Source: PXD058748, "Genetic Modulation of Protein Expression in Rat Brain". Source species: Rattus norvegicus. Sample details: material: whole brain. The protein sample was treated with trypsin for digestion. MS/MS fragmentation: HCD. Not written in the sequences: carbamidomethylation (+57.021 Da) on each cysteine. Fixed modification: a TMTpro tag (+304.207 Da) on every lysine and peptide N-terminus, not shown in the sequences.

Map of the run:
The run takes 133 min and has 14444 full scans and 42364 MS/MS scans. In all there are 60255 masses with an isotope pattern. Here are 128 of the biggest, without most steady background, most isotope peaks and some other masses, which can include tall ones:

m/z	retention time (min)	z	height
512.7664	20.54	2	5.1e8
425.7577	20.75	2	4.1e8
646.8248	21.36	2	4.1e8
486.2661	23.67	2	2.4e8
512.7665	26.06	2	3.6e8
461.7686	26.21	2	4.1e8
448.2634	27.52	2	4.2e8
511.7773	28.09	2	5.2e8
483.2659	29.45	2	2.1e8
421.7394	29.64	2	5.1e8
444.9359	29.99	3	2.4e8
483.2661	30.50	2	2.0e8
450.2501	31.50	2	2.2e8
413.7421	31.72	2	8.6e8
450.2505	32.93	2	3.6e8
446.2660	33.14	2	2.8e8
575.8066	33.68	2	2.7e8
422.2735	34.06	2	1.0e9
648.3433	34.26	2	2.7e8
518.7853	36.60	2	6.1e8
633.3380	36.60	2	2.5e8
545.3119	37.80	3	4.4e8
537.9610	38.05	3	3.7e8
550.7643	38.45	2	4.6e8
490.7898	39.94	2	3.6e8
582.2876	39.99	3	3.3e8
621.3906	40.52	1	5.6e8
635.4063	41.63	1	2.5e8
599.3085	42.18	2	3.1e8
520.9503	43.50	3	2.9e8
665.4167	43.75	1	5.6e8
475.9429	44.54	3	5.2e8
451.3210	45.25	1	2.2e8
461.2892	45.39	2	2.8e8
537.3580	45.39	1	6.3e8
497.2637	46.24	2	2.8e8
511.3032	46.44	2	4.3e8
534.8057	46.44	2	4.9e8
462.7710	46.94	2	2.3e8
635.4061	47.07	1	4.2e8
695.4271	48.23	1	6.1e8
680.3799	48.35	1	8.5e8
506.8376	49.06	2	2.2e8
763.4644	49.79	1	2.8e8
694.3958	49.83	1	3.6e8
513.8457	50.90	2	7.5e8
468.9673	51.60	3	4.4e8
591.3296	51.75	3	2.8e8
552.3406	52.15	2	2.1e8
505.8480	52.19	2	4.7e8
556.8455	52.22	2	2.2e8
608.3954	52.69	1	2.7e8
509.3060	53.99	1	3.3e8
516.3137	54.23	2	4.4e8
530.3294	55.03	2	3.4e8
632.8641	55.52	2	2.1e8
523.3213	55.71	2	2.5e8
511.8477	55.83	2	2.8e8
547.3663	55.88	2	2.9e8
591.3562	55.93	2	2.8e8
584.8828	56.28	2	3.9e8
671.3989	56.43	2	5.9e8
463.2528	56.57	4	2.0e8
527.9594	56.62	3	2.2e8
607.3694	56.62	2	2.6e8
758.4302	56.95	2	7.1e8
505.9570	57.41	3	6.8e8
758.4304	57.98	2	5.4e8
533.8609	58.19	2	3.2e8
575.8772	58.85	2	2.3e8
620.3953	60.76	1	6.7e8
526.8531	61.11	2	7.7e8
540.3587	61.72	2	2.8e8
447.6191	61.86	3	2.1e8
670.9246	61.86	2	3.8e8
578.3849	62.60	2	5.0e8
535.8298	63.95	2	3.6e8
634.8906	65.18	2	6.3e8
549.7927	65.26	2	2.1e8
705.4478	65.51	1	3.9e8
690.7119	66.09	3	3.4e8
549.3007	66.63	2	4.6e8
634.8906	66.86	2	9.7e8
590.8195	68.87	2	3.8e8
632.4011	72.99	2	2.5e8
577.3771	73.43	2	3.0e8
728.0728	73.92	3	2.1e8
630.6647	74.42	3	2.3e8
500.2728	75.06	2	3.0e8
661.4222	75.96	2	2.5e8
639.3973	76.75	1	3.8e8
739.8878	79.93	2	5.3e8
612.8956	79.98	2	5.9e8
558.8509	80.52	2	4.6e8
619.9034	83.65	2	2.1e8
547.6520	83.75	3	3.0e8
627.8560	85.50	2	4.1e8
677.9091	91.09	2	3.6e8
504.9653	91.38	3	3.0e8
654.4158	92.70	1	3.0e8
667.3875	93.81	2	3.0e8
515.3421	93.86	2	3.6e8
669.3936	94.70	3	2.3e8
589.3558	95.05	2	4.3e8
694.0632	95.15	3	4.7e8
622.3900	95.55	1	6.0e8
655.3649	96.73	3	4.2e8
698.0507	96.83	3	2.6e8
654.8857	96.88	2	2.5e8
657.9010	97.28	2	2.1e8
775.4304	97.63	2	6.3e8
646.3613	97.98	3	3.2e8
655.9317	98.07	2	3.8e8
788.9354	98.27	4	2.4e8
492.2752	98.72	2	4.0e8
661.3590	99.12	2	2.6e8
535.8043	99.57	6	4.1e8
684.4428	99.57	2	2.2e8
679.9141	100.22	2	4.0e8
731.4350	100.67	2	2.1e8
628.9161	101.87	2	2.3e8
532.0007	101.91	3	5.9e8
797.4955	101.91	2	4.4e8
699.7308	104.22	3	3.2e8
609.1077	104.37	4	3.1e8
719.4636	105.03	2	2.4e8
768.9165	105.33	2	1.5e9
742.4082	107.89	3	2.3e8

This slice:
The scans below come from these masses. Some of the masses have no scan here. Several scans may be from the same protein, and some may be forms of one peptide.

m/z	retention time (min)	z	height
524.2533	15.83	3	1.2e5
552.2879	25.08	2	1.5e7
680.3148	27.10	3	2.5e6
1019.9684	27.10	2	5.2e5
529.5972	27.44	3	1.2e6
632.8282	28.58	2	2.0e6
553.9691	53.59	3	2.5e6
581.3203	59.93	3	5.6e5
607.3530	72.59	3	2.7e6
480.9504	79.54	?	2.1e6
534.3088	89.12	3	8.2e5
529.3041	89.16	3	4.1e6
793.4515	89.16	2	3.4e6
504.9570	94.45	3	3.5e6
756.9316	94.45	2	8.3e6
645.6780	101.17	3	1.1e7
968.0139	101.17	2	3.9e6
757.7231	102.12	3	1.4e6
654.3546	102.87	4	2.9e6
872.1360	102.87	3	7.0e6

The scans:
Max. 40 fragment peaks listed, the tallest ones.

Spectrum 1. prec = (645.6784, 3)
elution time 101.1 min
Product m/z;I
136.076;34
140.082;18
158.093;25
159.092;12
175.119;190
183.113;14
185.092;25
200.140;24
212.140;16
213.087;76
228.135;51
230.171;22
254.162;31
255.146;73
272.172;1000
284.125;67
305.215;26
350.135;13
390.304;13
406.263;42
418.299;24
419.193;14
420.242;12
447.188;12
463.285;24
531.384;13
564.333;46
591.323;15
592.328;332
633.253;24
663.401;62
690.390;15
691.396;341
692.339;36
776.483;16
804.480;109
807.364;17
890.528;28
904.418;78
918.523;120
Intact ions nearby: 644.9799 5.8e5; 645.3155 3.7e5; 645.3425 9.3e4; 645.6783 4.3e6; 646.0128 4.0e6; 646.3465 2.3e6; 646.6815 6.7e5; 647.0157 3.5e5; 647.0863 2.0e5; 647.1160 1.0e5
Proposed peptide: TGEVLNIPDAYADPR
How sure: 99%
Runners-up: -
Protein: cAMP and cAMP-inhibited cGMP 3',5'-cyclic phosphodiesterase 10A (Pde10a, Q9QYJ6)
Matched peaks:
mz,ion
136.076,Y immonium
158.093,y1-NH3
175.119,y1
185.092,PD-CO internal
200.140,LN-CO internal
213.087,PD internal
228.135,LN internal
254.162,y2-H2O
255.146,y2-NH3
272.172,y2
284.125,PDA internal
305.215,intact tag
350.135,DAY internal
406.263,b1
447.188,PDAY internal
463.285,b2
564.333,a3
592.328,b3
633.253,PDAYAD internal
663.401,a4
691.396,b4
692.339,y6
776.483,a5
804.480,b5
807.364,y7
890.528,a6
904.418,y8
918.523,b6

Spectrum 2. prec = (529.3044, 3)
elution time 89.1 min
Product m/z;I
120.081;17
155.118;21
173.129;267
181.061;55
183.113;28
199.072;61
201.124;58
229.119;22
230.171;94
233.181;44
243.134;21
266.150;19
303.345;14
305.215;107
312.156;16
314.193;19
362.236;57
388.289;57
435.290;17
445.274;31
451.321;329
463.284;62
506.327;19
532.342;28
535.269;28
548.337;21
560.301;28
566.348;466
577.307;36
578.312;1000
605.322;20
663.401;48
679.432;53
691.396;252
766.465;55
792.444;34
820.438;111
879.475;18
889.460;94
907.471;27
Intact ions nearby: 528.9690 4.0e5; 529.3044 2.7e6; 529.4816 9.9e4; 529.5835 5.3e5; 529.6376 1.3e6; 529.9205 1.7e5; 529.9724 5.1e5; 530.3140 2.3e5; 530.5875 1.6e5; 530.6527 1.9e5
Proposed peptide: GTDLESLDK
How sure: 99%
Runners-up: -
Protein: ATP-dependent zinc metalloprotease YME1L1 (Yme1l1, Q925S8)
Matched peaks:
mz,ion
173.129,SL-CO internal
183.113,SL-H2O internal
201.124,SL internal
229.119,DL internal
243.134,LE internal
305.215,intact tag
362.236,b1
435.290,a2
445.274,b2-H2O
451.321,y1
463.284,b2
548.337,y2-H2O
560.301,b3-H2O
566.348,y2
578.312,b3
663.401,a4
679.432,y3
691.396,b4
766.465,y4
792.444,a5
820.438,b5
879.475,a6
889.460,b6-H2O
907.471,b6

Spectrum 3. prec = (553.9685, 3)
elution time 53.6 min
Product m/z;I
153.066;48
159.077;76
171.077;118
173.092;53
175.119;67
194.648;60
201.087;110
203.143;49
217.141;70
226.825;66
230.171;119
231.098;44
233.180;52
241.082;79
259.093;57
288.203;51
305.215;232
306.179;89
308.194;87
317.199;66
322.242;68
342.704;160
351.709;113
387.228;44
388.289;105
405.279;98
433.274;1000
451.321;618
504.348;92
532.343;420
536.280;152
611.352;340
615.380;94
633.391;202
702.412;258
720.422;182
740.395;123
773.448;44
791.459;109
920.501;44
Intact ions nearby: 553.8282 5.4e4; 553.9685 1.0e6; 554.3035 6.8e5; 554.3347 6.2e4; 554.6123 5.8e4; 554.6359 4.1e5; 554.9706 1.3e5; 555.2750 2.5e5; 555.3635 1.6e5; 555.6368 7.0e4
Proposed peptide: QVTSAEECK
How sure: 99%
Runners-up: -
Protein: Transportin 3 (Tnpo3, D4AAM0)
Matched peaks:
mz,ion
159.077,SA internal
173.092,AE-CO internal
201.087,AE internal
231.098,EE-CO internal
241.082,EE-H2O internal
259.093,EE internal
305.215,intact tag
306.179,y2++
405.279,a1
433.274,b1
451.321,y1
504.348,a2
532.343,b2
611.352,y2
615.380,b3-H2O
633.391,b3
702.412,b4-H2O
720.422,b4
740.395,y3
773.448,b5-H2O
791.459,b5
920.501,b6

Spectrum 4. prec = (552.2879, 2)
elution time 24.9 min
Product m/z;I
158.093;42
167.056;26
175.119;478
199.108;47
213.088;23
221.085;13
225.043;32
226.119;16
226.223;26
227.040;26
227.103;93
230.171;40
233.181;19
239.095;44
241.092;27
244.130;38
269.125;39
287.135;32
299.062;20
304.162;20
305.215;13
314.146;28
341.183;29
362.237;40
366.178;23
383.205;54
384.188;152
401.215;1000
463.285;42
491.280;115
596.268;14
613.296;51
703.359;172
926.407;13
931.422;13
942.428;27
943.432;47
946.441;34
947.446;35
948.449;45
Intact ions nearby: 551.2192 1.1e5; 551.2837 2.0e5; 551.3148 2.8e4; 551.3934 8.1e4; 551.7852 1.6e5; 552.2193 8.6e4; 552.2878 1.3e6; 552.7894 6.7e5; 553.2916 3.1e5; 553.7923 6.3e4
Proposed peptide: GEPDPER
How sure: 95%
Runners-up: -
Protein: SRC kinase signaling inhibitor 1 (Srcin1, Q9QXY2)
Matched peaks:
mz,ion
158.093,y1-NH3
175.119,y1
199.108,EP-CO internal
213.088,PD internal
227.103,EP internal
287.135,y2-NH3
304.162,y2
305.215,intact tag
362.237,b1
383.205,y3-H2O
384.188,y3-NH3
401.215,y3
463.285,a2
491.280,b2
596.268,y5-NH3
613.296,y5
703.359,b4

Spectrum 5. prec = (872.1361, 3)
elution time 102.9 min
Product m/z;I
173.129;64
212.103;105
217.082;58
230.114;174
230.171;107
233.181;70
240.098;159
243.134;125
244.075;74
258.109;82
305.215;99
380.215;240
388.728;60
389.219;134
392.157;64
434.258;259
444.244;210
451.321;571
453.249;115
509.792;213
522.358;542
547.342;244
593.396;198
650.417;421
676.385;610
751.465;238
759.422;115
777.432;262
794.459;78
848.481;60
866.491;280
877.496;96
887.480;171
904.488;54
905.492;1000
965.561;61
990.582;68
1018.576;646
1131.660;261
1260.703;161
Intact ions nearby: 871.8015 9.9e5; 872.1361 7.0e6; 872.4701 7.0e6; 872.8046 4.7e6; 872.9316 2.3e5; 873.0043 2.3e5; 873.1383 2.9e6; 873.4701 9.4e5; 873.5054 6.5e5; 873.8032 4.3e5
Proposed peptide: ELETQLLEQCTVDTGAAK
How sure: 99%
Runners-up: -
Protein: Actin related protein 10 (Actr10, A0A8I6A8R4)
Matched peaks:
mz,ion
212.103,TQ-H2O internal
217.082,DT internal
230.114,TQ internal
240.098,EQ-H2O internal
243.134,LE internal
258.109,EQ internal
305.215,intact tag
434.258,b1
451.321,y1
522.358,y2
547.342,b2
593.396,y3
650.417,y4
676.385,b3
751.465,y5
759.422,b4-H2O
777.432,b4
848.481,y6-H2O
866.491,y6
877.496,a5
887.480,b5-H2O
905.492,b5
965.561,y7
990.582,a6
1018.576,b6
1131.660,b7
1260.703,b8

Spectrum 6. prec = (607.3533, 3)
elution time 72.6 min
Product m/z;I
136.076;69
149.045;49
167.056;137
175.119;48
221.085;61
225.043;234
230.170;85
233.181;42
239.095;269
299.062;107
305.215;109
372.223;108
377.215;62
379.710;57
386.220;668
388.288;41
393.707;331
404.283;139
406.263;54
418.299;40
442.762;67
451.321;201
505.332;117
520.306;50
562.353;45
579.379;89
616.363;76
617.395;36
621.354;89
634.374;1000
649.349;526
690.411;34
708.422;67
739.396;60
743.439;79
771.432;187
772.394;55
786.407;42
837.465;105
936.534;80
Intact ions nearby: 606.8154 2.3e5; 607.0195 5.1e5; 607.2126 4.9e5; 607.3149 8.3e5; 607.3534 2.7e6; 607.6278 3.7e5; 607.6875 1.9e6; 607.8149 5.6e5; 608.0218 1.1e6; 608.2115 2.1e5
Proposed peptide: VTEHIVEEQK
How sure: 99%
Runners-up: -
Protein: E3 ubiquitin-protein ligase TTC3 (Ttc3, D3ZSP7)
Matched peaks:
mz,ion
305.215,intact tag
377.215,b4-H2O++
386.220,b4++
404.283,b1
442.762,b5++
451.321,y1
505.332,b2
562.353,y2-NH3
579.379,y2
616.363,b3-H2O
634.374,b3
690.411,y3-H2O
708.422,y3
743.439,a4
771.432,b4
837.465,y4
936.534,y5

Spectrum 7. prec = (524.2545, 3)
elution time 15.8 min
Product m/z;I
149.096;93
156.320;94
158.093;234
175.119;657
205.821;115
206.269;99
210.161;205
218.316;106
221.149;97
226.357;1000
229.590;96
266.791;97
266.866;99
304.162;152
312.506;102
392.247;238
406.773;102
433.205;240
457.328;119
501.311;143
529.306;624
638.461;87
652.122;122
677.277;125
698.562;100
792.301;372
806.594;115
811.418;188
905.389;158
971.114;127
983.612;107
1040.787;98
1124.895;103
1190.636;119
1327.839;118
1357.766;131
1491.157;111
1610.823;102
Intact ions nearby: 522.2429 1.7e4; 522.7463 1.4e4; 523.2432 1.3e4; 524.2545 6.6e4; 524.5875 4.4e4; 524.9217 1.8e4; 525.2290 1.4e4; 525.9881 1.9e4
Proposed peptide: SHHLDEDEER
How sure: 99%
Runners-up: -
Protein: BTB/POZ domain-containing adapter for CUL3-mediated RhoA degradation protein 3 (Kctd10, Q7TPL3)
Matched peaks:
mz,ion
158.093,y1-NH3
175.119,y1
304.162,y2
392.247,b1
433.205,y3
501.311,a2
529.306,b2
677.277,y5
792.301,y6
905.389,y7

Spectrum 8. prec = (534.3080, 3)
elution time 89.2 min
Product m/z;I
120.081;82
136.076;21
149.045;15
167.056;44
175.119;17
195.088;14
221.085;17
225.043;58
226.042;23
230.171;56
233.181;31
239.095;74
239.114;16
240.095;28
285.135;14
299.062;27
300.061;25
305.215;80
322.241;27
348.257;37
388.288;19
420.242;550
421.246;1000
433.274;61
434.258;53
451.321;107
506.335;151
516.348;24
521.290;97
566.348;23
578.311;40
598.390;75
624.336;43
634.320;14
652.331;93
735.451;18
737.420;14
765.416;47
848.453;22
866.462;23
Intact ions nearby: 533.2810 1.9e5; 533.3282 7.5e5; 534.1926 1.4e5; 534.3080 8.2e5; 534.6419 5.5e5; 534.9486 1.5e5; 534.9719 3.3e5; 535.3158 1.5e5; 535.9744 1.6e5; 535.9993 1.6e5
Proposed peptide: ESMITHFK
How sure: 95%
Runners-up: -
Protein: Tax1-binding protein 1 homolog (Tax1bp1, Q66HA4)
Matched peaks:
mz,ion
120.081,F immonium
305.215,intact tag
434.258,b1
451.321,y1
521.290,b2
598.390,y2
624.336,a3
634.320,b3-H2O
652.331,b3
735.451,y3
737.420,a4
765.416,b4
848.453,b5-H2O
866.462,b5

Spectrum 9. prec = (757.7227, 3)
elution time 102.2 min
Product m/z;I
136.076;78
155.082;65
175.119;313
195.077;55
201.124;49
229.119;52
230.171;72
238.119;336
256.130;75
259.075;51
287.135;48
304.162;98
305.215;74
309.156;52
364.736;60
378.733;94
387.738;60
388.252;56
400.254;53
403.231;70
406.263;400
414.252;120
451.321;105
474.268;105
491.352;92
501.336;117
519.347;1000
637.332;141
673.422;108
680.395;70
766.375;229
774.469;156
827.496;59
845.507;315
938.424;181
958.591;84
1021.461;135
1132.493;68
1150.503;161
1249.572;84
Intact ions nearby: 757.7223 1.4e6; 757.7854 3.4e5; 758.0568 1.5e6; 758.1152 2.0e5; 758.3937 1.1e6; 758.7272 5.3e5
Proposed peptide: TIPGTALVEM(+15.99)GDEYAVER
How sure: 99%
Runners-up: -
Protein: Heterogeneous nuclear ribonucleoprotein L-like (Hnrnpll, A0ABK0M262)
Matched peaks:
mz,ion
136.076,Y immonium
155.082,PG internal
175.119,y1
201.124,VE-CO internal
229.119,VE internal
238.119,PGT-H2O internal
256.130,PGT internal
287.135,y2-NH3
304.162,y2
305.215,intact tag
403.231,y3
406.263,b1
474.268,y4
491.352,a2
501.336,b2-H2O
519.347,b2
637.332,y5
673.422,b4
766.375,y6
774.469,b5
827.496,b6-H2O
845.507,b6
938.424,y8
958.591,b7
1021.461,y9-CH4SO
1150.503,y10-CH4SO
1249.572,y11-CH4SO

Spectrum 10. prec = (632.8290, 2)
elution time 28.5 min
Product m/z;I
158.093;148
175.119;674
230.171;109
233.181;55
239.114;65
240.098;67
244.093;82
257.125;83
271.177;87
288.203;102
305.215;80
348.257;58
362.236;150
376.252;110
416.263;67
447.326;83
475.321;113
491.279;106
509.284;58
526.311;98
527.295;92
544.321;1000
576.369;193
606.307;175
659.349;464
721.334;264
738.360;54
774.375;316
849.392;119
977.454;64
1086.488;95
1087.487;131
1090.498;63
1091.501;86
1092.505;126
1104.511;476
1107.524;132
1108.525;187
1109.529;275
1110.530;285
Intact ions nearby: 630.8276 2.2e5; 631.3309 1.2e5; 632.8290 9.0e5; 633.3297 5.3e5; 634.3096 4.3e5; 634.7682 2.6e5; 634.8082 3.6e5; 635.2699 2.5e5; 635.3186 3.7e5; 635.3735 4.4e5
Proposed peptide: ADDDQQIR
How sure: 99%
Runners-up: -
Protein: Vitamin K-dependent protein Z (Proz_predicted, A6IWJ9)
Matched peaks:
mz,ion
158.093,y1-NH3
175.119,y1
244.093,DQ internal
257.125,QQ internal
271.177,y2-NH3
288.203,y2
305.215,intact tag
348.257,a1
376.252,b1
416.263,y3
491.279,b2
526.311,y4-H2O
527.295,y4-NH3
544.321,y4
606.307,b3
659.349,y5
721.334,b4
774.375,y6
849.392,b5
977.454,b6

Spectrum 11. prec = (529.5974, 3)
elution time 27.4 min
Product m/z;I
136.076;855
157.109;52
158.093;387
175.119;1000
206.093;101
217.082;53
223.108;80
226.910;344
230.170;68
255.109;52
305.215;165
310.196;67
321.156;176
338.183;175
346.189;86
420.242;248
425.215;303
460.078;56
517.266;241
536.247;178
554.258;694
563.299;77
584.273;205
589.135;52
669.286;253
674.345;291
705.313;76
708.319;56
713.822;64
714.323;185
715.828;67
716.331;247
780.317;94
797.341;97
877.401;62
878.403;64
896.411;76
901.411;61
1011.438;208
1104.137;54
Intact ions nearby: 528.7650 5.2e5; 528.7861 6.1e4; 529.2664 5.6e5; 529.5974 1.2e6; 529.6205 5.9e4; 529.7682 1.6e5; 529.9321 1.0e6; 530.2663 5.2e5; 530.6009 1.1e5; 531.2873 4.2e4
Proposed peptide: DRDVQDESYR
How sure: 99%
Runners-up: -
Protein: Pseudouridylate synthase 1 homolog (Pus1, Q4KM92)
Matched peaks:
mz,ion
136.076,Y immonium
157.109,y1-H2O
158.093,y1-NH3
175.119,y1
217.082,ES internal
305.215,intact tag
321.156,y2-NH3
338.183,y2
346.189,b3++
420.242,b1
425.215,y3
517.266,b6++
536.247,y4-H2O
554.258,y4
584.273,y9++
669.286,y5
674.345,b3-NH3
780.317,y6-NH3
797.341,y6
878.403,y7-H2O
896.411,y7
1011.438,y8

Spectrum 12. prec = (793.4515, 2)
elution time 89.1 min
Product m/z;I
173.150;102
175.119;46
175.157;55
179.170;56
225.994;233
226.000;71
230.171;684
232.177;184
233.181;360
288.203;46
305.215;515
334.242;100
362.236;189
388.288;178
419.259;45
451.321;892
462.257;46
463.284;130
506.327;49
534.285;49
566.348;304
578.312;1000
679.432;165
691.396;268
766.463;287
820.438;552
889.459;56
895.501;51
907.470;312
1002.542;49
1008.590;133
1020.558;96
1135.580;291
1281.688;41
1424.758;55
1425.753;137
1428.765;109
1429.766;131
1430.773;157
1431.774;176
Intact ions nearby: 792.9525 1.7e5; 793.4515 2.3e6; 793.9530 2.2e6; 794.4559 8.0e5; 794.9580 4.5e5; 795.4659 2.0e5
Same neutral mass as scan 2, at another charge and at about the same time. Shared peaks include that scan's b3, b4, b5, b6, y1, y2, y3 and y4.
Proposed peptide: GTDLESLDK
How sure: 99%
Runners-up: -
Protein: ATP-dependent zinc metalloprotease YME1L1 (Yme1l1, Q925S8)
Matched peaks:
mz,ion
305.215,intact tag
334.242,a1
362.236,b1
451.321,y1
463.284,b2
566.348,y2
578.312,b3
679.432,y3
691.396,b4
766.463,y4
820.438,b5
889.459,b6-H2O
895.501,y5
907.470,b6
1002.542,b7-H2O
1008.590,y6
1020.558,b7
1135.580,b8

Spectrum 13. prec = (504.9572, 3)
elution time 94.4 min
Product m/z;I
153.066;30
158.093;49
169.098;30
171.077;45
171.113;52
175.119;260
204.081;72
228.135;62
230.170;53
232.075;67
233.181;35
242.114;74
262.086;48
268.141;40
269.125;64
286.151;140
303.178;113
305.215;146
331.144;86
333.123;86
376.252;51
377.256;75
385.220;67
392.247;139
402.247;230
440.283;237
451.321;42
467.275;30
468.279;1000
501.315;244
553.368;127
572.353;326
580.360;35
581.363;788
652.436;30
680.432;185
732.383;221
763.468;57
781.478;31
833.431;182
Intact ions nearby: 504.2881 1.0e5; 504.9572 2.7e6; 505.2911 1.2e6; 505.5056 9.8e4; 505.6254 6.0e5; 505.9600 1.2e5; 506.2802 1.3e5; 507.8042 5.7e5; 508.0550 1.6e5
Proposed peptide: YIVTCAVVQR
How sure: 99%
Runners-up: -
Protein: Dynein light chain Tctex-type 3 (Dynlt3, Q5XI90)
Matched peaks:
mz,ion
158.093,y1-NH3
171.113,AV internal
175.119,y1
204.081,CA-CO internal
228.135,VQ internal
232.075,CA internal
262.086,TC internal
286.151,y2-NH3
303.178,y2
305.215,intact tag
331.144,CAV internal
333.123,TCA internal
385.220,y3-NH3
402.247,y3
440.283,a1
468.279,b1
501.315,y4
553.368,a2
572.353,y5
581.363,b2
652.436,a3
680.432,b3
732.383,y6
763.468,b4-H2O
781.478,b4
833.431,y7

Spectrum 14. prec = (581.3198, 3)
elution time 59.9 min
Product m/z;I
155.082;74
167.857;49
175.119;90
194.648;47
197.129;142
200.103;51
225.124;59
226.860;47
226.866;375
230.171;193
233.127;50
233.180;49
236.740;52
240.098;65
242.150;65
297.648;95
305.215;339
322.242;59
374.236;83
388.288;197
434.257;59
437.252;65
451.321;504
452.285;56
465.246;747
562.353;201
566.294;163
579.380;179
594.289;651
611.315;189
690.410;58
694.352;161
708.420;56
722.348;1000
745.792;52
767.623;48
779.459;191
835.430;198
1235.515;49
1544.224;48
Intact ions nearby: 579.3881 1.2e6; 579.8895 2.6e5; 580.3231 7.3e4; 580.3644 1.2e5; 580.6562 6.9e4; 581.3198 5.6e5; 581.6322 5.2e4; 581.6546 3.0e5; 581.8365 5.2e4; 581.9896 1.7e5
Proposed peptide: CEQLQAEQK
How sure: 99%
Runners-up: -
Protein: Tax1-binding protein 1 homolog (Tax1bp1, Q66HA4)
Matched peaks:
mz,ion
200.103,QA internal
242.150,QL internal
305.215,intact tag
437.252,a1
451.321,y1
465.246,b1
562.353,y2-NH3
566.294,a2
579.380,y2
594.289,b2
690.410,y3-H2O
694.352,a3
708.420,y3
722.348,b3
779.459,y4
835.430,b4

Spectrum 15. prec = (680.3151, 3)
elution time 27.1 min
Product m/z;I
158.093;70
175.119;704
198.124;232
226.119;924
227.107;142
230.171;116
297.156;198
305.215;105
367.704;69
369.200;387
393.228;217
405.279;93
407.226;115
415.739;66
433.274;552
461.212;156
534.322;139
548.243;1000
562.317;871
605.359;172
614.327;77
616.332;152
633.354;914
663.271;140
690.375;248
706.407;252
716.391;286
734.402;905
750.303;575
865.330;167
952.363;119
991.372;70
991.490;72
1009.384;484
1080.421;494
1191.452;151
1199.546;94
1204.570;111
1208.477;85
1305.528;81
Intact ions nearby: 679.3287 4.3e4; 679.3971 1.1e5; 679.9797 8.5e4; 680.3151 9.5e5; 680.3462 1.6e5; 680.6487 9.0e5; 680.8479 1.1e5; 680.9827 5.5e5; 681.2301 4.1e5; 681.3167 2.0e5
Proposed peptide: QEATPQAGSDSDSGGGDR
How sure: 99%
Runners-up: -
Protein: Heterogeneous nuclear ribonucleoprotein L-like (Hnrnpll, A0ABK0M262)
Matched peaks:
mz,ion
158.093,y1-NH3
175.119,y1
198.124,PQ-CO internal
226.119,PQ internal
297.156,PQA internal
305.215,intact tag
405.279,a1
433.274,b1
461.212,y5
534.322,a2
548.243,y6
562.317,b2
605.359,a3
616.332,b3-NH3
633.354,b3
663.271,y7
706.407,a4
716.391,b4-H2O
734.402,b4
750.303,y8
865.330,y9
952.363,y10
991.372,y11-H2O
1009.384,y11
1080.421,y12
1191.452,y13-NH3
1208.477,y13
1305.528,y14

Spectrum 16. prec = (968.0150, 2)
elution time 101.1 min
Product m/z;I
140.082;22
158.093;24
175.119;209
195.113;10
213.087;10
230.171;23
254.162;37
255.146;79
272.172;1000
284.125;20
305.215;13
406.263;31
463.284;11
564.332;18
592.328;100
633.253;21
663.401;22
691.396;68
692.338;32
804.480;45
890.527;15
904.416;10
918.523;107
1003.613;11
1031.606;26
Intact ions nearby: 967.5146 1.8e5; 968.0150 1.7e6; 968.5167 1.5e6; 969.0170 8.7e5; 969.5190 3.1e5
The same neutral mass as scan 1, in a different charge state and at about the same time. Recurring here: scan 1's b3, b4, b5, b6, y1, y2, y6 and y8.
Proposed peptide: TGEVLNIPDAYADPR
How sure: 99%
Runners-up: -
Protein: cAMP and cAMP-inhibited cGMP 3',5'-cyclic phosphodiesterase 10A (Pde10a, Q9QYJ6)
Matched peaks:
mz,ion
158.093,y1-NH3
175.119,y1
213.087,PD internal
254.162,y2-H2O
255.146,y2-NH3
272.172,y2
284.125,PDA internal
305.215,intact tag
406.263,b1
463.284,b2
564.332,a3
592.328,b3
633.253,PDAYAD internal
663.401,a4
691.396,b4
692.338,y6
804.480,b5
890.527,a6
904.416,y8
918.523,b6
1003.613,a7
1031.606,b7

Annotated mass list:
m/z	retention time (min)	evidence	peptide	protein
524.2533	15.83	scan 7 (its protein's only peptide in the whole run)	SHHLDEDEER	Kctd10 (rests on one peptide)
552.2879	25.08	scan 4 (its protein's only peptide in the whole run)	GEPDPER	Srcin1 (rests on one peptide)
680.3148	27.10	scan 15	QEATPQAGSDSDSGGGDR	Hnrnpll
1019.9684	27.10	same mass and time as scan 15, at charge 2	QEATPQAGSDSDSGGGDR	Hnrnpll
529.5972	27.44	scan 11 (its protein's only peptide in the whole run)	DRDVQDESYR	Pus1 (rests on one peptide)
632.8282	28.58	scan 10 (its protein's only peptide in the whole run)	ADDDQQIR	Vitamin K-dependent protein Z (A6IWJ9) (rests on one peptide)
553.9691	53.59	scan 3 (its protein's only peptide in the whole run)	QVTSAEECK	Tnpo3 (rests on one peptide)
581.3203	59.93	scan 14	CEQLQAEQK	Tax1bp1
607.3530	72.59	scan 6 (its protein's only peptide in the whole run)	VTEHIVEEQK	Ttc3 (rests on one peptide)
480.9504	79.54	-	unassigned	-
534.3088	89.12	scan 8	ESMITHFK	Tax1bp1
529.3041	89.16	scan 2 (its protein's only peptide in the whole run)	GTDLESLDK	Yme1l1 (rests on one peptide)
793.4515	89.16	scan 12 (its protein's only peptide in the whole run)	GTDLESLDK	Yme1l1 (rests on one peptide)
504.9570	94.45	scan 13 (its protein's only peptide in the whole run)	YIVTCAVVQR	Dynlt3 (rests on one peptide)
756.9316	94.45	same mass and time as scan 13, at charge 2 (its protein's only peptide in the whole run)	YIVTCAVVQR	Dynlt3 (rests on one peptide)
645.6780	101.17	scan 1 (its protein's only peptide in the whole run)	TGEVLNIPDAYADPR	Pde10a (rests on one peptide)
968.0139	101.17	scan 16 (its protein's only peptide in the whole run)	TGEVLNIPDAYADPR	Pde10a (rests on one peptide)
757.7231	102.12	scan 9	TIPGTALVEM(+15.99)GDEYAVER	Hnrnpll
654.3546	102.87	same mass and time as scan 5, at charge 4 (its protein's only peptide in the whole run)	ELETQLLEQCTVDTGAAK	Actr10 (rests on one peptide)
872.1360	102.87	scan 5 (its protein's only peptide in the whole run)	ELETQLLEQCTVDTGAAK	Actr10 (rests on one peptide)

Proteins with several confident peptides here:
- Scans 8 and 14: 2 peptides of Tax1-binding protein 1 homolog (Tax1bp1, Q66HA4). These scans cover residues 196-204 and 312-319 of its 813 residues.
- Scans 9 and 15: 2 peptides of Heterogeneous nuclear ribonucleoprotein L-like (Hnrnpll, A0ABK0M262). These scans cover residues 44-61 and 419-436 of its 591 residues.